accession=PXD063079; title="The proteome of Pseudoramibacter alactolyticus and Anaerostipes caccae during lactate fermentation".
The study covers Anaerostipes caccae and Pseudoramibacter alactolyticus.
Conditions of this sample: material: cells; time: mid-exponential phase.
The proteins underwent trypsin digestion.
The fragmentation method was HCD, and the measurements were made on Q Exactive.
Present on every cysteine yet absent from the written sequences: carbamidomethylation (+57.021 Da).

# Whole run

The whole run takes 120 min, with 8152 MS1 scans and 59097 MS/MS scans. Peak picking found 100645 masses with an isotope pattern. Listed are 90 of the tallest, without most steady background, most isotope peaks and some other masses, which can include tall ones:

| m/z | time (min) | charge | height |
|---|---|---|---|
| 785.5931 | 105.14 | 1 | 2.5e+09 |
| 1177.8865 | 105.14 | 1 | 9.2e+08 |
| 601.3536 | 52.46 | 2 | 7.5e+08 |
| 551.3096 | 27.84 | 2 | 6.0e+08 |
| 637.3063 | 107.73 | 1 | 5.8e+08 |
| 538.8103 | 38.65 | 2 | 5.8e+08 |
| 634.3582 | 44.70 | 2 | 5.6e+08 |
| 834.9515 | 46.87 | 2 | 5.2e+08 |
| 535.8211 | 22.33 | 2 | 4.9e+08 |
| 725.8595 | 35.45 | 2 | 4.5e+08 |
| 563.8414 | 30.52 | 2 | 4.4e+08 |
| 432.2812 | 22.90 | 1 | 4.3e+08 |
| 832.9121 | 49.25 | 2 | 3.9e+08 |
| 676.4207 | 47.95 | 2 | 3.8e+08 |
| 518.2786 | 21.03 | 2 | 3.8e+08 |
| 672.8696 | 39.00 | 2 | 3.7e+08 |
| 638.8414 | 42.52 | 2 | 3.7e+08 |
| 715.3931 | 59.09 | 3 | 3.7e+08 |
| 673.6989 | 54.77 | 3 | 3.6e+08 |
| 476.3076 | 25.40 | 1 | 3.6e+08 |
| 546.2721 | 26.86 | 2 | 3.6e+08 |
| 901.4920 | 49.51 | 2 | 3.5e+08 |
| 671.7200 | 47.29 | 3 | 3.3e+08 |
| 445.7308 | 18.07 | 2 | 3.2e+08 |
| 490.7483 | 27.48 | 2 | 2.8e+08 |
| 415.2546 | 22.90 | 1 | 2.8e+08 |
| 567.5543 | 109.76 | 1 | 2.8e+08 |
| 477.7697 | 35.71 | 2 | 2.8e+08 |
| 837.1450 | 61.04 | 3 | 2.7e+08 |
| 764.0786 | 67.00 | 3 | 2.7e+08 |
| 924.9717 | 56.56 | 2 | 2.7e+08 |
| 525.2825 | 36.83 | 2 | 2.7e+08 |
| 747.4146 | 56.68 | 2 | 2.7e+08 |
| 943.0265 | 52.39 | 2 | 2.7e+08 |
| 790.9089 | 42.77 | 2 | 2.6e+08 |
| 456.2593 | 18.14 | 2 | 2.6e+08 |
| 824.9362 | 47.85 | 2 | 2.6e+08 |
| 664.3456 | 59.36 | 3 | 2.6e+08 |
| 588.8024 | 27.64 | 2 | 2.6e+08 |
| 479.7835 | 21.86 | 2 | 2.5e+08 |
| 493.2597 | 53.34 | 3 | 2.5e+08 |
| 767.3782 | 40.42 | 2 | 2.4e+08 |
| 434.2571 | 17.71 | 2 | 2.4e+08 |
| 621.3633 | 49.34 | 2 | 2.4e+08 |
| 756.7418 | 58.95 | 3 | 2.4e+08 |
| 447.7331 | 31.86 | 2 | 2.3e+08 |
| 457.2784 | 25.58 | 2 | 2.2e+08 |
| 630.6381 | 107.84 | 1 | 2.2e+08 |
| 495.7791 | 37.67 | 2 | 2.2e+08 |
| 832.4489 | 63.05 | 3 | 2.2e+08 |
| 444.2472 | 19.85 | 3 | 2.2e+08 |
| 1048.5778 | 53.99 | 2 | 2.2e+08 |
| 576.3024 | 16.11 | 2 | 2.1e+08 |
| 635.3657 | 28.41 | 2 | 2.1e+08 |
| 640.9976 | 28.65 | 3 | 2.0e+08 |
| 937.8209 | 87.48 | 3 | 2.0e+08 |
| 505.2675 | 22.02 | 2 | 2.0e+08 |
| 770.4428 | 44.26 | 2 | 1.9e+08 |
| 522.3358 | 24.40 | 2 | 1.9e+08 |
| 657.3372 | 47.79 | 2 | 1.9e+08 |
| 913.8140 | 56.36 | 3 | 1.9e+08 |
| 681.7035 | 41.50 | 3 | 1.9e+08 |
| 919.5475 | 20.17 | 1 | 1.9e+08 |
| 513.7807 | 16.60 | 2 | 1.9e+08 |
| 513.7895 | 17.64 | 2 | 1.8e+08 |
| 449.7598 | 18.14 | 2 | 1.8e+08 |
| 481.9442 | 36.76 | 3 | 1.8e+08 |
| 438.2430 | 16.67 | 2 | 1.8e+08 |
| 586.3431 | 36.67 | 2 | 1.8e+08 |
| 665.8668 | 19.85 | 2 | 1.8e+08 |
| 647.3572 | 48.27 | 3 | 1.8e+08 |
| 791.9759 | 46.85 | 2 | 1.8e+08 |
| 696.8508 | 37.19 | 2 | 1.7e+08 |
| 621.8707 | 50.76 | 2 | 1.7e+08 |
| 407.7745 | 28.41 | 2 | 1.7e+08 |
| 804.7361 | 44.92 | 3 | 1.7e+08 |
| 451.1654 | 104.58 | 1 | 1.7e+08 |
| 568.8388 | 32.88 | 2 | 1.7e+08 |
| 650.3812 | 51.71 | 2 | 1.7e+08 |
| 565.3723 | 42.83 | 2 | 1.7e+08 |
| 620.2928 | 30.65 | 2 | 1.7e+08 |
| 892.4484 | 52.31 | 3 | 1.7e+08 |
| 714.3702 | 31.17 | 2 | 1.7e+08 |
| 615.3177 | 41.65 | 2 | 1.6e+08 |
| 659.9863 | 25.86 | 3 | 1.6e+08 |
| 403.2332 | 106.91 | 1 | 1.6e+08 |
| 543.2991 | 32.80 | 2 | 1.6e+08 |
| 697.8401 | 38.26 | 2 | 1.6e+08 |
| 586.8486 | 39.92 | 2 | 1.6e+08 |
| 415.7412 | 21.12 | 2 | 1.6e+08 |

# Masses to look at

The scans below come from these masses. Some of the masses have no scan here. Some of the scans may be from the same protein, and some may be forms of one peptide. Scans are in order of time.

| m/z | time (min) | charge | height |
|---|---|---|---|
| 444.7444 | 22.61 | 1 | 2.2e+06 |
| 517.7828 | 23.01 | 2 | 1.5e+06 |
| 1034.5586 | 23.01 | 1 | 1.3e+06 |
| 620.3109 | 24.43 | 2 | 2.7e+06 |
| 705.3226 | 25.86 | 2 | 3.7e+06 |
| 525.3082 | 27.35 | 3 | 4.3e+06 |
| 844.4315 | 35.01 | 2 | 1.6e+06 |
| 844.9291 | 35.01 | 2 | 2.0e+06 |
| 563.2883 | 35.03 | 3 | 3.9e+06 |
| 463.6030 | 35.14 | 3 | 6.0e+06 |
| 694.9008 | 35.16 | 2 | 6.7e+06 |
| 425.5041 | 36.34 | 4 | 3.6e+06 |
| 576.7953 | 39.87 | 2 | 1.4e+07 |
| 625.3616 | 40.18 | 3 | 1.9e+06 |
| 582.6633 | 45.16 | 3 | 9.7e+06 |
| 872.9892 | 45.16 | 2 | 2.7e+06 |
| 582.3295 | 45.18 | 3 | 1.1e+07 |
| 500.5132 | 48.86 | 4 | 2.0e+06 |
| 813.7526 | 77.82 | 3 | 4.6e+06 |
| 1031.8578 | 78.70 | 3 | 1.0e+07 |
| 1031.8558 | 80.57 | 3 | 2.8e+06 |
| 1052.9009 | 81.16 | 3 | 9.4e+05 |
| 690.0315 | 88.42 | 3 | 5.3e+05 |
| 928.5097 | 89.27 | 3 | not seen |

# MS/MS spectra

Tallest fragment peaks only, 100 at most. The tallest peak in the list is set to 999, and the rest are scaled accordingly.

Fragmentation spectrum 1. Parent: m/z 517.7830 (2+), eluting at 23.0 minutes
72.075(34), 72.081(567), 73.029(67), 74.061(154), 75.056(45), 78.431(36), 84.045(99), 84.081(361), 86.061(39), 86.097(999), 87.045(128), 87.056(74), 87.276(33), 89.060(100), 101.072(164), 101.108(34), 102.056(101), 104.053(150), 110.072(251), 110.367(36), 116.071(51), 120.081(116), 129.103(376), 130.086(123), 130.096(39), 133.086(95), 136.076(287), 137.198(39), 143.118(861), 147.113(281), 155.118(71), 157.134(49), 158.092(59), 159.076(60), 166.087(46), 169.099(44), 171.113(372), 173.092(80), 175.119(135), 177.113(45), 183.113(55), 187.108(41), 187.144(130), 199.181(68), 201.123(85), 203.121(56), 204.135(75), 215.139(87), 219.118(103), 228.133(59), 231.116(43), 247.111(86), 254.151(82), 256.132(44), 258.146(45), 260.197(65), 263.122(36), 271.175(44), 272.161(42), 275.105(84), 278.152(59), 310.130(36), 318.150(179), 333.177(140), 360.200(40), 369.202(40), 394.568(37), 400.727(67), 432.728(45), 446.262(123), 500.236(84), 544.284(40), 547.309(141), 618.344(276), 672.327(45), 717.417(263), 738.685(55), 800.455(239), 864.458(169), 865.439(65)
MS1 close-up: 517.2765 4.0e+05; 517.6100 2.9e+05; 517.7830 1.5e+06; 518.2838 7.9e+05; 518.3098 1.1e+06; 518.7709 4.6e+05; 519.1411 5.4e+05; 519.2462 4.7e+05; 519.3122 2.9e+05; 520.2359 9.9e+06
Marked peaks:
mz,ion
147.113,y1 +K
333.177,y3 +GE
446.262,y4 +L
547.309,y5 +T
618.344,y6 +A
717.417,y7 +V
864.458,y8 +M(ox)
432.728,y8^2
171.113,b2 +AV
318.150,b3 +M(ox)
129.103,y1-18
130.086,y1-17
258.146,y2-18
800.455,y8-64
400.727,y8-64^2
254.151,b3-64
143.118,a2
173.092,int AT
187.144,int TL-28
215.139,int TL
219.118,int VM(ox)-28
247.111,int VM(ox)
272.161,int VAT
72.081,Imm-V
74.061,Imm-T
84.045,Imm-E-18
84.081,Imm-K-17
86.097,Imm-L/I
101.108,Imm-K
102.056,Imm-E
104.053,Imm-M
Peptide call: AVM(ox)VATLGEK
Est. probability: 0.99
Other contenders: n/a
From: Ornithine carbamoyltransferase (argF, B0M9C8, Anaerostipes caccae)

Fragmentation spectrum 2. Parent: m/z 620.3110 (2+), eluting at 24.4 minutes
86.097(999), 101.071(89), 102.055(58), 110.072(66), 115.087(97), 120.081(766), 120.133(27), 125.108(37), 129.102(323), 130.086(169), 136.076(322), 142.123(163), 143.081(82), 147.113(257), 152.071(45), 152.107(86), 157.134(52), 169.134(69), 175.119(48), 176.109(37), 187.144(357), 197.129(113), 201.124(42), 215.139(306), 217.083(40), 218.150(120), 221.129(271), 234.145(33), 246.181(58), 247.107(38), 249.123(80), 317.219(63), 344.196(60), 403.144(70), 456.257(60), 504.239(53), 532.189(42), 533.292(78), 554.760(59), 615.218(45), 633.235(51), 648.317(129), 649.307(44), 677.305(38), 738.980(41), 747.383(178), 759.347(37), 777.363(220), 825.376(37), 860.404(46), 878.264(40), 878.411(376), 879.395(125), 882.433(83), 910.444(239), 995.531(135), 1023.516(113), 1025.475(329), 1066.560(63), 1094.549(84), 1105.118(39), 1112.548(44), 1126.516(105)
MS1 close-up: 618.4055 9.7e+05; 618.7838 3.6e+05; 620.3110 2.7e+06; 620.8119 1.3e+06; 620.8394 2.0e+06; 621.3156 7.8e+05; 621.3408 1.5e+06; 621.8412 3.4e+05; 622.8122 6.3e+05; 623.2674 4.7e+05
Marked peaks:
mz,ion
147.113,y1 +K
246.181,y2 +V
317.219,y3 +A
533.292,y5 +TD
648.317,y6 +D
777.363,y7 +E
878.411,y8 +T
1025.475,y9 +F
1126.516,y10 +T
215.139,b2 +LT
129.102,y1-18
130.086,y1-17
759.347,y7-18
860.404,y8-18
504.239,y9-18^2
554.760,y10-18^2
197.129,b2-18
344.196,b3-18
187.144,a2
217.083,int DT
221.129,int TF-28
249.123,int TF
403.144,int DTDA
86.097,Imm-L/I
102.055,Imm-E
120.081,Imm-F
Peptide call: LTFTEDTDAVK
Est. probability: 0.99
Other contenders: n/a
From: Ornithine carbamoyltransferase (argF, B0M9C8, Anaerostipes caccae)

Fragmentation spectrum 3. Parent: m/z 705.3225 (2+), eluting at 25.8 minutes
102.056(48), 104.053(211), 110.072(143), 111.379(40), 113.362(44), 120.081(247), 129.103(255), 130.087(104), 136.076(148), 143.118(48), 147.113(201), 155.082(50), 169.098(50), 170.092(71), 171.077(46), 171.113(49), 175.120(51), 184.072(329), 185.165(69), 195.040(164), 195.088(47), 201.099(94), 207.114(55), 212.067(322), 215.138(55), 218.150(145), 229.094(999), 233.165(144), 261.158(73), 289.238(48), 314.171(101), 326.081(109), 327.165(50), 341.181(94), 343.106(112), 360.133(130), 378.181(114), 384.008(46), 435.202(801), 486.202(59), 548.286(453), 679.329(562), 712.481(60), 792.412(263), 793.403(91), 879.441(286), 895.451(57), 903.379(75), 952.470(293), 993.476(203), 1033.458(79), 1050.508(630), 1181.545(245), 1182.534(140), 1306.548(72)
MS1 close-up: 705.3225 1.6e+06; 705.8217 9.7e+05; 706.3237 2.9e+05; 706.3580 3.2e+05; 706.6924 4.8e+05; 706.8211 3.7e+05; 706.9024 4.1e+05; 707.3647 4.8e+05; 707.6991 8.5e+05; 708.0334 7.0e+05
Marked peaks:
mz,ion
147.113,y1 +K
218.150,y2 +A
378.181,y3 +C
435.202,y4 +G
548.286,y5 +I
679.329,y6 +M
792.412,y7 +L
879.441,y8 +S
993.476,y9 +N
1050.508,y10 +G
1181.545,y11 +M
229.094,b2 +NN
360.133,b3 +M
129.103,y1-18
130.087,y1-17
212.067,b2-17
343.106,b3-17
201.099,a2
143.118,int IG-28
171.113,int IG
104.053,Imm-M
Peptide call: NNMGNSLMIGCAK
Est. probability: 0.99
Other contenders: n/a
From: Ornithine carbamoyltransferase (argF, B0M9C8, Anaerostipes caccae)

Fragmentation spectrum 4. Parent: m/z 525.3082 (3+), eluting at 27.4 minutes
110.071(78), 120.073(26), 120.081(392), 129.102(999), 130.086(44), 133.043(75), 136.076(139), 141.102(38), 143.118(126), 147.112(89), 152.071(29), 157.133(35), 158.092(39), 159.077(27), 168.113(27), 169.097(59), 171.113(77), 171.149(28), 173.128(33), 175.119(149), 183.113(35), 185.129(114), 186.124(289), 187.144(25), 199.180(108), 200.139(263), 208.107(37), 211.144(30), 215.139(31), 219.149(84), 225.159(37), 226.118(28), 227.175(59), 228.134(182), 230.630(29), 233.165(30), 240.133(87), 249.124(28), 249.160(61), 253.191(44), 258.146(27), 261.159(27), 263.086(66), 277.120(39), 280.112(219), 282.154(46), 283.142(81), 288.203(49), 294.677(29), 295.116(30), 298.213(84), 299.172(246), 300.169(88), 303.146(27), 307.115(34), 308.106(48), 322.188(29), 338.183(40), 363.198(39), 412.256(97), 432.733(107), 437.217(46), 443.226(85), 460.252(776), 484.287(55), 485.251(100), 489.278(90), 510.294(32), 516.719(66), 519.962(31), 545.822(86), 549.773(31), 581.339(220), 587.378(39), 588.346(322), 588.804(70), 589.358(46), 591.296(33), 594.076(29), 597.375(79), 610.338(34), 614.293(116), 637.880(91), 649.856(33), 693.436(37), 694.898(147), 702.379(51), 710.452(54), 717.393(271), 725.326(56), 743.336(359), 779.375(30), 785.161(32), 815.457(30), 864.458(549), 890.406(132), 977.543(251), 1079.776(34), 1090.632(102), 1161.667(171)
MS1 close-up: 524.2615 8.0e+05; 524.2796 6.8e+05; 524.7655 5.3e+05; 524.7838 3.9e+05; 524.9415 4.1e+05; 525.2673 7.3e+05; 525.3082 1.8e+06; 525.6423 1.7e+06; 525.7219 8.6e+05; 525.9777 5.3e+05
Marked peaks:
mz,ion
175.119,y1 +R
363.198,y3 +ST
460.252,y4 +P
230.630,y4^2
588.346,y5 +K
294.677,y5^2
717.393,y6 +E
864.458,y7 +F
432.733,y7^2
977.543,y8 +I
489.278,y8^2
1090.632,y9 +L
545.822,y9^2
1161.667,y10 +A
581.339,y10^2
637.880,y11^2 +I
694.898,y12^2 +N
186.124,b2 +GK
300.169,b3 +N
484.287,b5 +IA
597.375,b6 +L
710.452,b7 +I
158.092,y1-17
443.226,y4-17
168.113,b2-18
169.097,b2-17
282.154,b3-18
283.142,b3-17
693.436,b7-17
157.133,int IA-28
185.129,int IA
199.180,int LI-28
200.139,int NI-28
227.175,int LI
228.134,int NI
233.165,int IF-28
240.133,int EK-18
249.124,int FE-28
258.146,int EK
261.159,int IF
277.120,int FE
298.213,int IAL
299.172,int NIA
412.256,int NIAL
120.081,Imm-F
Peptide call: GKNIALIFEKPSTR
Est. probability: 0.99
Other contenders: n/a
From: Ornithine carbamoyltransferase (argF, B0M9C8, Anaerostipes caccae)

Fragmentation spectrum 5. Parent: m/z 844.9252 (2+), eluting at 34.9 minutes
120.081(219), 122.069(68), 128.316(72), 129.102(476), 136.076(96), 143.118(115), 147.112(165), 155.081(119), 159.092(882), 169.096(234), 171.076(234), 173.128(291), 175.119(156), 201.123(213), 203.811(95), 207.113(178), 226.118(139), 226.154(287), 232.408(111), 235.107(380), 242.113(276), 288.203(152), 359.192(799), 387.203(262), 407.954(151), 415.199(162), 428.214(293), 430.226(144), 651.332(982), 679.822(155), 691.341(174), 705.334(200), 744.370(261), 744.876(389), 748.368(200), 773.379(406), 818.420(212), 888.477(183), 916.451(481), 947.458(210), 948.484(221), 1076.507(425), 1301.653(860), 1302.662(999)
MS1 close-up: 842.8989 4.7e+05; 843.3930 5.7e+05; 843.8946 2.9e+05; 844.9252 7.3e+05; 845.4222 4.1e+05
Marked peaks:
mz,ion
175.119,y1 +R
705.334,y5
818.420,y6 +L
947.458,y7 +E
1076.507,y8 +E
1301.653,y10 +PK
651.332,y10^2
744.370,y11^2 +W
201.123,b2 +SL
387.203,b3 +W
748.368,b12-18^2
173.128,a2
159.092,Imm-W
744.876,y11^2 isotope
1302.662,y10 isotope
Peptide call: SLWPKEELIEQCR picked at isotope +1
Est. probability: 0.90
Other contenders: n/a
From: Ornithine carbamoyltransferase (argF, B0M9C8, Anaerostipes caccae)

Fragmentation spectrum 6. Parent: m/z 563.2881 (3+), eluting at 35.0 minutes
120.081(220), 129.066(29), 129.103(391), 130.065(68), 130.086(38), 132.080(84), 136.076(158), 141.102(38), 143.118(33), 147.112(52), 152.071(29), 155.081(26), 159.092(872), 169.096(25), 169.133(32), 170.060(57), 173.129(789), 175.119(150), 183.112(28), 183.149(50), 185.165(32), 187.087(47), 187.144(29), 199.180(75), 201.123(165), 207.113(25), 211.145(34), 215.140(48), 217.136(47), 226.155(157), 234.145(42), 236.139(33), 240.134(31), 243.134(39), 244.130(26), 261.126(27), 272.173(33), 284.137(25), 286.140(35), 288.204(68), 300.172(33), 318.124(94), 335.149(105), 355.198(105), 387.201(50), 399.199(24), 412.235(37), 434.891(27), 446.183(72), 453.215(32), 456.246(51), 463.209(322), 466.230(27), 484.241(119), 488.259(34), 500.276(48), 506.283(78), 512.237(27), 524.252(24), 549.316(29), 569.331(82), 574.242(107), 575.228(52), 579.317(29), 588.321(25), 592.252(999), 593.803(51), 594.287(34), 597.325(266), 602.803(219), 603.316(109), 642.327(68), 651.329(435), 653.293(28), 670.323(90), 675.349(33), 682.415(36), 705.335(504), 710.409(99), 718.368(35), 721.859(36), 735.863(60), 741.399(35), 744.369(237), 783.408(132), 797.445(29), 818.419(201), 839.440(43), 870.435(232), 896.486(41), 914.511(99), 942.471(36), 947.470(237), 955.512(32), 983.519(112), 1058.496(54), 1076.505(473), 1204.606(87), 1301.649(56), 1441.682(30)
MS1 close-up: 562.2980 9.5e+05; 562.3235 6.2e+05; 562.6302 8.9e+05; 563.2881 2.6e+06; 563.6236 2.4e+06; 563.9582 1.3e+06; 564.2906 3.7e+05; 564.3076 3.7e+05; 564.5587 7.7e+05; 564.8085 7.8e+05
Marked peaks:
mz,ion
175.119,y1 +R
335.149,y2 +C
463.209,y3 +Q
592.252,y4 +E
705.335,y5 +I
818.419,y6 +L
947.470,y7 +E
1076.505,y8 +E
1204.606,y9 +K
602.803,y9^2
1301.649,y10 +P
651.329,y10^2
744.369,y11^2 +W
201.123,b2 +SL
387.201,b3 +W
741.399,b6 +PKE
870.435,b7 +E
983.519,b8 +L
318.124,y2-17
446.183,y3-17
574.242,y4-18
575.228,y4-17
1058.496,y8-18
593.803,y9-18^2
594.287,y9-17^2
642.327,y10-18^2
735.863,y11-17^2
183.112,b2-18
173.129,a2
215.140,int EL-28
226.155,int PK
243.134,int EL
272.173,int LW-28
300.172,int LW
355.198,int PKE
412.235,int WPK
484.241,int PKEE
597.325,int PKEEL
710.409,int PKEELI
159.092,Imm-W
Peptide call: SLWPKEELIEQCR
Est. probability: 0.99
Other contenders: n/a
From: Ornithine carbamoyltransferase (argF, B0M9C8, Anaerostipes caccae)

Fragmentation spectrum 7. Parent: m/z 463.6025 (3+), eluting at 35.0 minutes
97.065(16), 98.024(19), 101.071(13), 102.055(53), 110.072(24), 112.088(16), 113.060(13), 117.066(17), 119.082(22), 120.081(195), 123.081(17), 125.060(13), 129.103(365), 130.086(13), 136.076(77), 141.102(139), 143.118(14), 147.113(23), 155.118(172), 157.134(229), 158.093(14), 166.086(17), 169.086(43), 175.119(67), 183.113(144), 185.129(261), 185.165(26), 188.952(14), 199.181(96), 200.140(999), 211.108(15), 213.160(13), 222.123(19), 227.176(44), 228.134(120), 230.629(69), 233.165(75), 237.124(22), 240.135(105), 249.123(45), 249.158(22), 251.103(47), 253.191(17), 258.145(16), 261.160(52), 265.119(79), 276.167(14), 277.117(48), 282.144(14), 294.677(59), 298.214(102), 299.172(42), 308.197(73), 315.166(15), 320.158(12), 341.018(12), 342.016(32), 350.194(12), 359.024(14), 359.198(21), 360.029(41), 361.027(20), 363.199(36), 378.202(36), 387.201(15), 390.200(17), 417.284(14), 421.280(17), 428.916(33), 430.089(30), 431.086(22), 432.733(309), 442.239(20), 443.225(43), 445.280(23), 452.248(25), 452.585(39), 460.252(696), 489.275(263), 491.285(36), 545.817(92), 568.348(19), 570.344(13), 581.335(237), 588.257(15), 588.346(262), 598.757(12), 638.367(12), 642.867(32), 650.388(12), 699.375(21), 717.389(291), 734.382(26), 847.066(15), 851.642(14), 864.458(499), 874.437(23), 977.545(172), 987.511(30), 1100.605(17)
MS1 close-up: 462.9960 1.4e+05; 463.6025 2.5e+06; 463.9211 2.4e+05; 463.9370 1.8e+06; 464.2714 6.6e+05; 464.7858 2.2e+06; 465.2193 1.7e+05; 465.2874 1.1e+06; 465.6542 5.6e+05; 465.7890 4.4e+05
Relative to scan 4, this peptide measures about 185.12 Da lighter. The peaks in common include that scan's y5^2, y6, y7, y7^2, y8, y8^2, y9^2 and y10^2. Moved by the same mass: scan 4's b5 to 299.172 (b3 here).
Marked peaks:
mz,ion
175.119,y1 +R
276.167,y2 +T
363.199,y3 +S
460.252,y4 +P
230.629,y4^2
588.346,y5 +K
294.677,y5^2
717.389,y6 +E
359.198,y6^2
864.458,y7 +F
432.733,y7^2
977.545,y8 +I
489.275,y8^2
545.817,y9^2 +L
581.335,y10^2 +A
228.134,b2 +NI
299.172,b3 +A
158.093,y1-17
442.239,y4-18
443.225,y4-17
699.375,y6-18
350.194,y6-18^2
211.108,b2-17
282.144,b3-17
200.140,a2
157.134,int IA-28
185.129,int IA
199.181,int LI-28
227.176,int LI
233.165,int IF-28
240.135,int EK-18
249.123,int FE-28
258.145,int EK
261.160,int IF
277.117,int FE
298.214,int IAL
390.200,int IFE
445.280,int ALIF
102.055,Imm-E
112.088,Imm-R-17
120.081,Imm-F
Peptide call: NIALIFEKPSTR
Est. probability: 0.99
Other contenders: n/a
From: Ornithine carbamoyltransferase (argF, B0M9C8, Anaerostipes caccae)

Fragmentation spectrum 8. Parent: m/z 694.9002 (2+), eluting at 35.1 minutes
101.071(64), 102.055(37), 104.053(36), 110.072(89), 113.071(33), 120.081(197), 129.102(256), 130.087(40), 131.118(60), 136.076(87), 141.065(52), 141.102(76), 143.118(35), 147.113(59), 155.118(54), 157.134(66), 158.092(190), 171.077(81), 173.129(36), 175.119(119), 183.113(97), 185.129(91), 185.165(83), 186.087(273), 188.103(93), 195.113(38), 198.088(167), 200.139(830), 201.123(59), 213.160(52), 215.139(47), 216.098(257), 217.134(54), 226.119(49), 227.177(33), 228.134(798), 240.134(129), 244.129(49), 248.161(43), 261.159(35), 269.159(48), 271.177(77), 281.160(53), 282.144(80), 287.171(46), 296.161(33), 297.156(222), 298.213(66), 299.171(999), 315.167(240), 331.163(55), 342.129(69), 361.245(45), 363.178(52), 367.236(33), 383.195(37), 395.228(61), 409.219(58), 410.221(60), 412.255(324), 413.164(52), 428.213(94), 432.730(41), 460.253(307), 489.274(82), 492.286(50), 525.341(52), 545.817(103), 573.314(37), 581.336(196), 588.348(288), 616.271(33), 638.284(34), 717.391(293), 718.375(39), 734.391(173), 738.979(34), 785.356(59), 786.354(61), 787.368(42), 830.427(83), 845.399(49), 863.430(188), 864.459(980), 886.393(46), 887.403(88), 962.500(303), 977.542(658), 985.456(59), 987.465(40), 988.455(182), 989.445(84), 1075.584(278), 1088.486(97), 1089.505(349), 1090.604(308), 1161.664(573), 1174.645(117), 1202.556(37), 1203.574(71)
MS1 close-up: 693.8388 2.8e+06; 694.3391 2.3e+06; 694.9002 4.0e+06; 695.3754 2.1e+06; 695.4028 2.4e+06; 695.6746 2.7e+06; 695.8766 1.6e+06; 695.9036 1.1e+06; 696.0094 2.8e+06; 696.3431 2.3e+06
The same neutral mass as scan 7, at another charge and at about the same time. Recurring here: scan 7's y5, y6, y7, y7^2, y8, y8^2, y9^2 and y10^2.
Marked peaks:
mz,ion
175.119,y1 +R
460.253,y4 +PST
588.348,y5 +K
717.391,y6 +E
864.459,y7 +F
432.730,y7^2
977.542,y8 +I
489.274,y8^2
545.817,y9^2 +L
1161.664,y10 +A
581.336,y10^2
228.134,b2 +NI
299.171,b3 +A
412.255,b4 +L
525.341,b5 +I
158.092,y1-17
281.160,b3-18
282.144,b3-17
395.228,b4-17
200.139,a2
271.177,a3
157.134,int IA-28
185.129,int IA
227.177,int LI
261.159,int IF
298.213,int IAL
102.055,Imm-E
120.081,Imm-F
Peptide call: NIALIFEKPSTR
Est. probability: 0.99
Other contenders: n/a
From: Ornithine carbamoyltransferase (argF, B0M9C8, Anaerostipes caccae)
Likely also present: NTVIVEGANMLTK (2+), giving y1 147.113, b2 216.098, y2 248.161, b3 315.167, y3 361.245, y4 492.286, y7 734.391, y8 863.430, y9 962.500, y10 1075.584, y11 1174.645

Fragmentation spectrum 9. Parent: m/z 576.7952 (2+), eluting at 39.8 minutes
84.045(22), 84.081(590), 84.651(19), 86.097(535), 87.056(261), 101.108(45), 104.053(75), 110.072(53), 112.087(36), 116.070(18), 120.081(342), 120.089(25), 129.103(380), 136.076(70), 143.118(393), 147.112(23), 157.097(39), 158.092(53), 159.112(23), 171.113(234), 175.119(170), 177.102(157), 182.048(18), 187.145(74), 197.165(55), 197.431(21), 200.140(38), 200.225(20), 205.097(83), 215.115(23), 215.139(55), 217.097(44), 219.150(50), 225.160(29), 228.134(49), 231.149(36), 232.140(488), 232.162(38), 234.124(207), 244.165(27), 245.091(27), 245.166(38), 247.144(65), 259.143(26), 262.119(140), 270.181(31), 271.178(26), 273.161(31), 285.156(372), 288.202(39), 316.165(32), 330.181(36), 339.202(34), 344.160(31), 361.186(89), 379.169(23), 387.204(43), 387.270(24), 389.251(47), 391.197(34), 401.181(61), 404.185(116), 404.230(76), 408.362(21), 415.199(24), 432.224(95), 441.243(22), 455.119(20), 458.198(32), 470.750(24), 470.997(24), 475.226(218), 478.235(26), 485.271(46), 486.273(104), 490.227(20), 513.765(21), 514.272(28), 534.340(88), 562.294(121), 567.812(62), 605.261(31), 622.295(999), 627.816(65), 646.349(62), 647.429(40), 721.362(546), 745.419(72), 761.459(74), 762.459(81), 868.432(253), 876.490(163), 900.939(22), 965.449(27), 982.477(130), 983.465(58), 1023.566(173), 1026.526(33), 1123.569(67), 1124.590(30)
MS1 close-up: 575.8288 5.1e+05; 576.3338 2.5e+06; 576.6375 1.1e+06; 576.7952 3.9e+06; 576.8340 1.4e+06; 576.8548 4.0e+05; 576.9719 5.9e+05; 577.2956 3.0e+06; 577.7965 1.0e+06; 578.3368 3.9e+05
Marked peaks:
mz,ion
175.119,y1 +R
232.140,y2 +G
404.185,y4 +GD
475.226,y5 +A
622.295,y6 +F
721.362,y7 +V
361.186,y7^2
868.432,y8 +F
982.477,y9 +N
171.113,b2 +GL
285.156,b3 +N
432.224,b4 +F
158.092,y1-17
215.115,y2-17
458.198,y5-17
965.449,y9-17
415.199,b4-17
514.272,b5-17
143.118,a2
404.230,a4
200.140,int LN-28
219.150,int FV-28
228.134,int LN
234.124,int NF-28
247.144,int FV
262.119,int NF
86.097,Imm-L/I
87.056,Imm-N
112.087,Imm-R-17
120.081,Imm-F
Peptide call: GLNFVFAGDGR
Est. probability: 0.99
Other contenders: n/a
From: Ornithine carbamoyltransferase (argF, B0M9C8, Anaerostipes caccae)

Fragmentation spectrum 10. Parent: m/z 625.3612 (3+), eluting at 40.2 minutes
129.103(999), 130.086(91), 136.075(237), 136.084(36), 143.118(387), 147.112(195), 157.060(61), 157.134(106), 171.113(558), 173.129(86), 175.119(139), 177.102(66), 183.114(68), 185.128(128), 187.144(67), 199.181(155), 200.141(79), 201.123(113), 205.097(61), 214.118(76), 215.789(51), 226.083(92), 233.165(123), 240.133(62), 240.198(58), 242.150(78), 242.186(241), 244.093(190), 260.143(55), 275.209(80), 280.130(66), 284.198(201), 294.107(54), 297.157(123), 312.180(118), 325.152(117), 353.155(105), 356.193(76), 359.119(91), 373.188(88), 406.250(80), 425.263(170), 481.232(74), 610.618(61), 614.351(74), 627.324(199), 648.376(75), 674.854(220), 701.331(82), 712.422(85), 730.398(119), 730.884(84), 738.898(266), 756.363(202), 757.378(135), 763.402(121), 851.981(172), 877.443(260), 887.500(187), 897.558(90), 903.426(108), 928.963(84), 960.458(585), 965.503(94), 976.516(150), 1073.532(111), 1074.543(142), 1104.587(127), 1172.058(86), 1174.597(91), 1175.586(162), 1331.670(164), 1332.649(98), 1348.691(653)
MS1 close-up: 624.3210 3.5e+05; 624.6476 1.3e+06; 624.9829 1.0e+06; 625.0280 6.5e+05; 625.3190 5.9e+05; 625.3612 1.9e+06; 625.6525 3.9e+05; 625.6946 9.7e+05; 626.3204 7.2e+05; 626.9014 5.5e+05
Marked peaks:
mz,ion
147.112,y1 +K
275.209,y2 +K
406.250,y3 +M
648.376,y5 +EL
763.402,y6 +D
877.443,y7 +N
976.516,y8 +V
1104.587,y9 +Q
1348.691,y11 +PF
674.854,y11^2
738.898,y12^2 +K
851.981,y14^2 +LL
887.500,y15^2 +A
171.113,b2 +VA
284.198,b3 +L
897.558,b8
129.103,y1-18
130.086,y1-17
1331.670,y11-17
143.118,a2
359.119,int NDE
373.188,int PFQ
701.331,int PFQVND
Peptide call: VALLKPFQVNDELMKK picked at isotope +1
Est. probability: 0.99
Other contenders: n/a
From: Ornithine carbamoyltransferase (argF, B0M9C8, Anaerostipes caccae)

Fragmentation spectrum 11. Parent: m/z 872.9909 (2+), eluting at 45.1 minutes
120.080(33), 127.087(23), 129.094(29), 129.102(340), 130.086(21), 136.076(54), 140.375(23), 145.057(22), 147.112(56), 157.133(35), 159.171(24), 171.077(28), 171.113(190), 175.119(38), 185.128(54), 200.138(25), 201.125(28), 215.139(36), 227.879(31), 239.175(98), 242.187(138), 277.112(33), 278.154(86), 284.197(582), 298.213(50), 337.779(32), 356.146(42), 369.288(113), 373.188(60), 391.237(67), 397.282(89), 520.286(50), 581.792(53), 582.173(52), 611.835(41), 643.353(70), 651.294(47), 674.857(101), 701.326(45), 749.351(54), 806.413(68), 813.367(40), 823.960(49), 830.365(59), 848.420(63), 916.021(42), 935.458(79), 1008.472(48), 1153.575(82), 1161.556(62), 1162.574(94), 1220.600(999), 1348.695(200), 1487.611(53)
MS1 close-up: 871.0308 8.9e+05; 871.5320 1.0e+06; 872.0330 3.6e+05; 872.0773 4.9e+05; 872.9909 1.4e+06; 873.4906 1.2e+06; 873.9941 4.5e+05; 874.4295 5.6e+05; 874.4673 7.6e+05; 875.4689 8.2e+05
Marked peaks:
mz,ion
147.112,y1 +K
278.154,y2 +M
391.237,y3 +L
520.286,y4 +E
749.351,y6 +ND
848.420,y7 +V
1220.600,y10 +PFQ
1348.695,y11 +K
674.857,y11^2
171.113,b2 +VA
284.197,b3 +L
397.282,b4 +L
129.102,y1-18
130.086,y1-17
369.288,a4
157.133,int AL-28
185.128,int AL
242.187,int LK
298.213,int ALL
373.188,int PFQ
701.326,int PFQVND
120.080,Imm-F
Peptide call: VALLKPFQVNDELMK
Est. probability: 0.99
Other contenders: n/a
From: Ornithine carbamoyltransferase (argF, B0M9C8, Anaerostipes caccae)

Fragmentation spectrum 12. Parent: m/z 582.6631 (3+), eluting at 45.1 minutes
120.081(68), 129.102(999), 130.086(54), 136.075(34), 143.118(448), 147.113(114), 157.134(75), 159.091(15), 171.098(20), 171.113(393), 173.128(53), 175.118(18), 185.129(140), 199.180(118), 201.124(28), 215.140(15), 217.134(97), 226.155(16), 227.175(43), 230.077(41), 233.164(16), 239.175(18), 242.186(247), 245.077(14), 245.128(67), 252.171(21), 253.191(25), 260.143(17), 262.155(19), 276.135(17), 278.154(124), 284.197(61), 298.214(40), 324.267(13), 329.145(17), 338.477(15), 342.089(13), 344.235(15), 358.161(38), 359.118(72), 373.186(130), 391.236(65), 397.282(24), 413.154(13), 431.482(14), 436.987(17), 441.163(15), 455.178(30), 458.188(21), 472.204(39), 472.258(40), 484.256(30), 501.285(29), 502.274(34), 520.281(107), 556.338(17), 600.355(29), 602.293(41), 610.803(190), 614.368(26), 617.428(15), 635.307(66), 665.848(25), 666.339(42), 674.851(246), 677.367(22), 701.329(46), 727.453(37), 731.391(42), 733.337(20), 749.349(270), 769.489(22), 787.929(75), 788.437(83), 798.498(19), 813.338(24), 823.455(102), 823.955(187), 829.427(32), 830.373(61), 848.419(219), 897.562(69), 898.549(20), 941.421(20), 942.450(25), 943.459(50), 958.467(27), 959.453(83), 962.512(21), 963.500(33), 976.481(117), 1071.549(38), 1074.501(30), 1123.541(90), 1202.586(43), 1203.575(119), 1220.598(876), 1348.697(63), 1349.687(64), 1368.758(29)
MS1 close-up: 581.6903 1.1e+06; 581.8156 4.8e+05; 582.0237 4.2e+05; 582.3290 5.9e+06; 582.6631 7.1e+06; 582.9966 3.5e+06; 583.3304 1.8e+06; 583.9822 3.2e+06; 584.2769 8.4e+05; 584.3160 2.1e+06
Marked peaks:
mz,ion
147.113,y1 +K
278.154,y2 +M
391.236,y3 +L
520.281,y4 +E
635.307,y5 +D
749.349,y6 +N
848.419,y7 +V
976.481,y8 +Q
1123.541,y9 +F
1220.598,y10 +P
610.803,y10^2
1348.697,y11 +K
674.851,y11^2
731.391,y12^2 +L
787.929,y13^2 +L
823.455,y14^2 +A
171.113,b2 +VA
284.197,b3 +L
397.282,b4 +L
769.489,b7 +KPF
897.562,b8 +Q
129.102,y1-18
130.086,y1-17
260.143,y2-18
502.274,y4-18
958.467,y8-18
959.453,y8-17
1202.586,y10-18
1203.575,y10-17
602.293,y10-17^2
665.848,y11-18^2
666.339,y11-17^2
143.118,a2
157.134,int AL-28
185.129,int AL
199.180,int LL-28
217.134,int PF-28
226.155,int KP
227.175,int LL
230.077,int ND
242.186,int LK
245.077,int DE
245.128,int PF
276.135,int FQ
298.214,int ALL
329.145,int VND
358.161,int DEL
359.118,int NDE
373.186,int PFQ
458.188,int VNDE
472.204,int NDEL
472.258,int PFQV
501.285,int KPFQ
701.329,int PFQVND
120.081,Imm-F
788.437,y13^2 isotope
823.955,y14^2 isotope
Peptide call: VALLKPFQVNDELMK picked at isotope +1
Est. probability: 0.99
Other contenders: n/a
From: Ornithine carbamoyltransferase (argF, B0M9C8, Anaerostipes caccae)

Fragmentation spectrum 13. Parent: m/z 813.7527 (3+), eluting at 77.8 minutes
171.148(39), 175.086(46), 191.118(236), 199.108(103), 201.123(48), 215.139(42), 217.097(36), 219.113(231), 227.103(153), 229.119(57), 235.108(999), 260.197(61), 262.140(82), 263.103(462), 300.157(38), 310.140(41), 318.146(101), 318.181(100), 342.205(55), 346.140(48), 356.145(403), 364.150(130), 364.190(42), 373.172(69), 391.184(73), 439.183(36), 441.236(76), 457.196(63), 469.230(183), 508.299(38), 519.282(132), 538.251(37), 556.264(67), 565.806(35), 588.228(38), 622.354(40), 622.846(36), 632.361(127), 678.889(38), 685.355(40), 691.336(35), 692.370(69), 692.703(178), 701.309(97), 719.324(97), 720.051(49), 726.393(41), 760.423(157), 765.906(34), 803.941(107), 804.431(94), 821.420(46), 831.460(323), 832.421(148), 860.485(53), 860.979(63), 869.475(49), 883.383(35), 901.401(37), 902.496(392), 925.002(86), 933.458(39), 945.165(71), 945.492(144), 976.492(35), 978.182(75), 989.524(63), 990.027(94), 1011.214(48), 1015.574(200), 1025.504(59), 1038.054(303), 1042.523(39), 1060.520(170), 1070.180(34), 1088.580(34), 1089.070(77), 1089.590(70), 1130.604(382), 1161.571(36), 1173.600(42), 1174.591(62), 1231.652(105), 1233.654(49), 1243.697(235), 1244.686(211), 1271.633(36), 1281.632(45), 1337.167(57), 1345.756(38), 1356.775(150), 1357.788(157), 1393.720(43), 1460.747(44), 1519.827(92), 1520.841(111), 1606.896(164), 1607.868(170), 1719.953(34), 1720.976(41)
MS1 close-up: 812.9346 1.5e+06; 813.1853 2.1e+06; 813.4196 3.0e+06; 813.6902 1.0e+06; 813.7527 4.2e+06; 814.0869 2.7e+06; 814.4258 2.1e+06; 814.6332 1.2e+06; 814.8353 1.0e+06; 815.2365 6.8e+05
Marked peaks:
mz,ion
262.140,y2 +DK
391.184,y3 +E
519.282,y4 +K
632.361,y5 +L
760.423,y6 +Q
831.460,y7 +A
902.496,y8 +A
1015.574,y9 +L
508.299,y9^2
1130.604,y10 +D
565.806,y10^2
1243.697,y11 +L
622.354,y11^2
1356.775,y12 +L
678.889,y12^2
1519.827,y13 +Y
1606.896,y14 +S
803.941,y14^2
1719.953,y15 +I
860.485,y15^2
925.002,y16^2 +E
989.524,y17^2 +E
1038.054,y18^2 +P
692.370,y18^3
1088.580,y19^2 +T
263.103,b2 +DF
364.150,b3 +T
1089.070,b19^2
373.172,y3-18
346.140,b3-18
901.401,b8-18
235.108,a2
199.108,int TP
201.123,int IS
227.103,int PE
229.119,int LD
300.157,int DLA
342.205,int LLD
356.145,int PEE
364.190,int ISY
457.196,int TPEE
469.230,int PEEI
556.264,int PEEIS
719.324,int PEEISY
692.703,y18^3 isotope
990.027,y17^2 isotope
1357.788,y12 isotope
1520.841,y13 isotope
Peptide call: DFTPEEISYLLDLAAQLKEDK picked at isotope +1
Est. probability: 0.99
Other contenders: n/a
From: Ornithine carbamoyltransferase (argF, B0M9C8, Anaerostipes caccae)

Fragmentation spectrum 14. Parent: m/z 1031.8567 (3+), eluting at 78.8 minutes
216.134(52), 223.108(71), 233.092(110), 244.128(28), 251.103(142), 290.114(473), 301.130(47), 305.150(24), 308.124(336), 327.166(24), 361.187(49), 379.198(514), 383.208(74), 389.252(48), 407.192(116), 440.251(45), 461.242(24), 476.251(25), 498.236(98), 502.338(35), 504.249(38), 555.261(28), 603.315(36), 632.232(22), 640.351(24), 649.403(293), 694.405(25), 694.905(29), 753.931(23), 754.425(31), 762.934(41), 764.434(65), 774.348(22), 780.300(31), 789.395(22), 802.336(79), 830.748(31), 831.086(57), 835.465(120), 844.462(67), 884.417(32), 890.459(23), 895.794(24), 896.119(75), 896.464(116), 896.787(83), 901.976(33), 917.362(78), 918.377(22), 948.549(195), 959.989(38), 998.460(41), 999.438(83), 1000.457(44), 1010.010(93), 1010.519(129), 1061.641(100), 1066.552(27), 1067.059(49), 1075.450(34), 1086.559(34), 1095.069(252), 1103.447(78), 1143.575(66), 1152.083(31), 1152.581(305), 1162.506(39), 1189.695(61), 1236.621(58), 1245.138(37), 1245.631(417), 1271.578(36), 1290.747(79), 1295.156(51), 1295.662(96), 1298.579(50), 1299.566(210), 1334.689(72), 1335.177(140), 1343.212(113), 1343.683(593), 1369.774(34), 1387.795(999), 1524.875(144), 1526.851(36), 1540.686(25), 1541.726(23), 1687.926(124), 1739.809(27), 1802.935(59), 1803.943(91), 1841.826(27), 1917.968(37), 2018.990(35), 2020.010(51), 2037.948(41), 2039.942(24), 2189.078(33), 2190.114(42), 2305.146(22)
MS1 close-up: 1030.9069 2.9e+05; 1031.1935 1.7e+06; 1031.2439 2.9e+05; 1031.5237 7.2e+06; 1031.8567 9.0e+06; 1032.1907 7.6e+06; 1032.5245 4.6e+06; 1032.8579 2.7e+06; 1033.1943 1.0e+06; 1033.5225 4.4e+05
Marked peaks:
mz,ion
389.252,y3 +TLR
502.338,y4 +L
649.403,y5 +F
764.434,y6 +D
835.465,y7 +A
948.549,y8 +L
1061.641,y9 +I
1189.695,y10 +Q
1290.747,y11 +T
1387.795,y12 +P
694.405,y12^2
1524.875,y13 +H
762.934,y13^2
1687.926,y14 +Y
844.462,y14^2
1802.935,y15 +D
901.976,y15^2
1917.968,y16 +D
1010.010,y17^2 +T
1066.552,y18^2 +L
1095.069,y19^2 +G
1152.581,y20^2 +N(deam)
1245.631,y21^2 +W
1295.156,y22^2 +V
1343.683,y23^2 +P
251.103,b2 +YS
308.124,b3 +G
407.192,b4 +V
504.249,b5 +P
603.315,b6 +V
789.395,b7 +W
1369.774,y12-18
753.931,y13-18^2
754.425,y13-17^2
1086.559,y19-17^2
1143.575,y20-18^2
1236.621,y21-18^2
1334.689,y23-18^2
1335.177,y23-17^2
233.092,b2-18
290.114,b3-18
223.108,a2
379.198,a4
476.251,a5
244.128,int SGV
301.130,int YH
327.166,int PTQ
383.208,int PVW
440.251,int PTQI
498.236,int PVWN(deam)
555.261,int PVWN(deam)G
694.905,y12^2 isotope
1010.519,y17^2 isotope
1067.059,y18^2 isotope
1295.662,y22^2 isotope
1803.943,y15 isotope
Peptide call: YSGVPVWN(deam)GLTDDYHPTQILADFLTLR picked at isotope +1
Est. probability: 0.90
Other contenders: n/a
From: Ornithine carbamoyltransferase (argF, B0M9C8, Anaerostipes caccae)

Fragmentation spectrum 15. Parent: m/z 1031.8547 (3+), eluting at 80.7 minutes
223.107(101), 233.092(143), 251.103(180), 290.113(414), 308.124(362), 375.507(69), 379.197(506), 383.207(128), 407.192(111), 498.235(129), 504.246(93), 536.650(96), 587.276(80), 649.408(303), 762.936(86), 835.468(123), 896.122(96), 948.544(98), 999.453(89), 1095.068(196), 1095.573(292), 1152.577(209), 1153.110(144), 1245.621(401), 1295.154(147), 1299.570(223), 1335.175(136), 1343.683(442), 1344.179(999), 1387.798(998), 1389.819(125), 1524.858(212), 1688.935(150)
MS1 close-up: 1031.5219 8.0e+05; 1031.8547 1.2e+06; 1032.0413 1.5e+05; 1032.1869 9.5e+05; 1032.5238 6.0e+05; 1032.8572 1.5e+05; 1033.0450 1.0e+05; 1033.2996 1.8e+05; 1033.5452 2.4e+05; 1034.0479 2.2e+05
Marked peaks:
mz,ion
649.408,y5
835.468,y7 +AD
948.544,y8 +L
1387.798,y12
1524.858,y13 +H
762.936,y13^2
1095.068,y19^2
1152.577,y20^2 +N(deam)
1245.621,y21^2 +W
1295.154,y22^2 +V
1343.683,y23^2 +P
251.103,b2 +YS
308.124,b3 +G
407.192,b4 +V
504.246,b5 +P
1335.175,y23-17^2
233.092,b2-18
290.113,b3-18
223.107,a2
379.197,a4
383.207,int PVW
498.235,int PVWN(deam)
1095.573,y19^2 isotope
1344.179,y23^2 isotope
Peptide call: YSGVPVWN(deam)GLTDDYHPTQILADFLTLR picked at isotope +1
Est. probability: 0.90
Other contenders: n/a
From: Ornithine carbamoyltransferase (argF, B0M9C8, Anaerostipes caccae)

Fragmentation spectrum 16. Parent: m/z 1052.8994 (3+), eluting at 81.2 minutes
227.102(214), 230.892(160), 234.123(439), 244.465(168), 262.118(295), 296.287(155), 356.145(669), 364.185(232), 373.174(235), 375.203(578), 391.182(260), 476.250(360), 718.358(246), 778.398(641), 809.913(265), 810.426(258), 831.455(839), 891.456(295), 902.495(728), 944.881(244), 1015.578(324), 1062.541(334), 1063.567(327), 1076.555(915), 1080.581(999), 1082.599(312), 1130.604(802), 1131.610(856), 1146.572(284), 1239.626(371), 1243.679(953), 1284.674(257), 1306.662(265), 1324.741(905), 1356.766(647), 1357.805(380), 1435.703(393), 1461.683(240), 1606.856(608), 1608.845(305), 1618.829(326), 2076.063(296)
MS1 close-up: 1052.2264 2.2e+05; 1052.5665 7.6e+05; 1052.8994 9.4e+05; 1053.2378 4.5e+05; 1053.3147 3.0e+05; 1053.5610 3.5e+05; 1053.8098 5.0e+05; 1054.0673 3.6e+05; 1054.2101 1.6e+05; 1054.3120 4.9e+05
Marked peaks:
mz,ion
391.182,y3 +EDK
831.455,y7
902.495,y8 +A
1015.578,y9 +L
1130.604,y10 +D
1243.679,y11 +L
1356.766,y12 +L
1606.856,y14 +SY
262.118,b2 +NF
375.203,b3 +L
476.250,b4 +T
1080.581,b9
1306.662,b11 +PE
1435.703,b12 +E
718.358,b12^2
373.174,y3-18
809.913,b14-17^2
234.123,a2
227.102,int PE
356.145,int PEE
364.185,int ISY
1131.610,y10 isotope
Peptide call: NFLTLKDFTPEEISYLLDLAAQLKEDK picked at isotope +2
Est. probability: 0.99
Other contenders: n/a
From: Ornithine carbamoyltransferase (argF, B0M9C8, Anaerostipes caccae)

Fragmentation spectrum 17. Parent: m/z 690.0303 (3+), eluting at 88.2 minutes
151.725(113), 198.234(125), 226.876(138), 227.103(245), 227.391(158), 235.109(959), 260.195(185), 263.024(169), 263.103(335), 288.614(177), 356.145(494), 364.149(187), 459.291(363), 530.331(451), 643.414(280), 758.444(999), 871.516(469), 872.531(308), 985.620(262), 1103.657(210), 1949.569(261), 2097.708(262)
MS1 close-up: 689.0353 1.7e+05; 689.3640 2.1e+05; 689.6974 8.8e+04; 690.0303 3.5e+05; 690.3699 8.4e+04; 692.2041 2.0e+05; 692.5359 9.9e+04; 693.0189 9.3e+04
Marked peaks:
mz,ion
260.195,y2 +LK
459.291,y4 +AQ
530.331,y5 +A
643.414,y6 +L
758.444,y7 +D
871.516,y8 +L
263.103,b2 +DF
364.149,b3 +T
235.109,a2
227.103,int PE
356.145,int PEE
Peptide call: DFTPEEISYLLDLAAQLK picked at isotope +2
Est. probability: 0.90
Other contenders: n/a
From: Ornithine carbamoyltransferase (argF, B0M9C8, Anaerostipes caccae)

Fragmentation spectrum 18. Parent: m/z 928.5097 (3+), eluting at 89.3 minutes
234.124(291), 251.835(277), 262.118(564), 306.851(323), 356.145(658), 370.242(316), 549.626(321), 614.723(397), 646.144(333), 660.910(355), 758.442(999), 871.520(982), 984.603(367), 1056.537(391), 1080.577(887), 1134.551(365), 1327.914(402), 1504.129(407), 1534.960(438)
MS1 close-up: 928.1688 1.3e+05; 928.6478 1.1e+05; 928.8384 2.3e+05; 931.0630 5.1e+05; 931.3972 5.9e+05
Marked peaks:
mz,ion
758.442,y7
871.520,y8 +L
984.603,y9 +L
262.118,b2 +NF
1080.577,b9
370.242,y3-18
234.124,a2
356.145,int PEE
Peptide call: NFLTLKDFTPEEISYLLDLAAQLK picked at isotope +1
Est. probability: 0.60
Other contenders: n/a
From: Ornithine carbamoyltransferase (argF, B0M9C8, Anaerostipes caccae), if the peptide is right

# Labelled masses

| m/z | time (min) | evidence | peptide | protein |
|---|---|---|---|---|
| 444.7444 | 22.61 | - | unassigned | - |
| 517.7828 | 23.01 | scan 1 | AVM(ox)VATLGEK | argF |
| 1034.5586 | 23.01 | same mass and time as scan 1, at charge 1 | AVM(ox)VATLGEK | argF |
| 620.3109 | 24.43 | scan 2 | LTFTEDTDAVK | argF |
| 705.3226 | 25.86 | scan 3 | NNMGNSLMIGCAK | argF |
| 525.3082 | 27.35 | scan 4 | GKNIALIFEKPSTR | argF |
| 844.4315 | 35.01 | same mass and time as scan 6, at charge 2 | SLWPKEELIEQCR | argF |
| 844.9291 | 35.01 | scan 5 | SLWPKEELIEQCR picked at isotope +1 | argF |
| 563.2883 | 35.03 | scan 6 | SLWPKEELIEQCR | argF |
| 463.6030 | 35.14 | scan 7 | NIALIFEKPSTR | argF |
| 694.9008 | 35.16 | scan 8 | NIALIFEKPSTR | argF |
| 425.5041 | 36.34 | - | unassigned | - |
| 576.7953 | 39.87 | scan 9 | GLNFVFAGDGR | argF |
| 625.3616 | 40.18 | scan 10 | VALLKPFQVNDELMKK picked at isotope +1 | argF |
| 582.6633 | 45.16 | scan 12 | VALLKPFQVNDELMK picked at isotope +1 | argF |
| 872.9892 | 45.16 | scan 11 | VALLKPFQVNDELMK | argF |
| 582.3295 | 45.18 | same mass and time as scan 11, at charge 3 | VALLKPFQVNDELMK | argF |
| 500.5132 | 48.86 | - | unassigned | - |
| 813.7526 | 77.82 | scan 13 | DFTPEEISYLLDLAAQLKEDK picked at isotope +1 | argF |
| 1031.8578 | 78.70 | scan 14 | YSGVPVWN(deam)GLTDDYHPTQILADFLTLR picked at isotope +1 | argF |
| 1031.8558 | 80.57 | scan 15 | YSGVPVWN(deam)GLTDDYHPTQILADFLTLR picked at isotope +1 | argF |
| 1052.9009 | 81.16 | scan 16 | NFLTLKDFTPEEISYLLDLAAQLKEDK picked at isotope +2 | argF |
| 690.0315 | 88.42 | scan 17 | DFTPEEISYLLDLAAQLK picked at isotope +2 | argF |
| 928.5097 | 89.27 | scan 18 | NFLTLKDFTPEEISYLLDLAAQLK picked at isotope +1 (uncertain) | argF, if the peptide is right |

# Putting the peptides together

- Scans 1, 2, 3, 4, 5, 6, 7, 8, 9, 10, 11, 12, 13, 14, 15, 16 and 17: 13 peptides of Ornithine carbamoyltransferase (argF, B0M9C8, Anaerostipes caccae). These scans cover residues 7-33, 44-57, 119-145, 153-176, 188-200, 210-220, 243-258 and 303-312 of its 312 residues. Scan 18 may belong here too.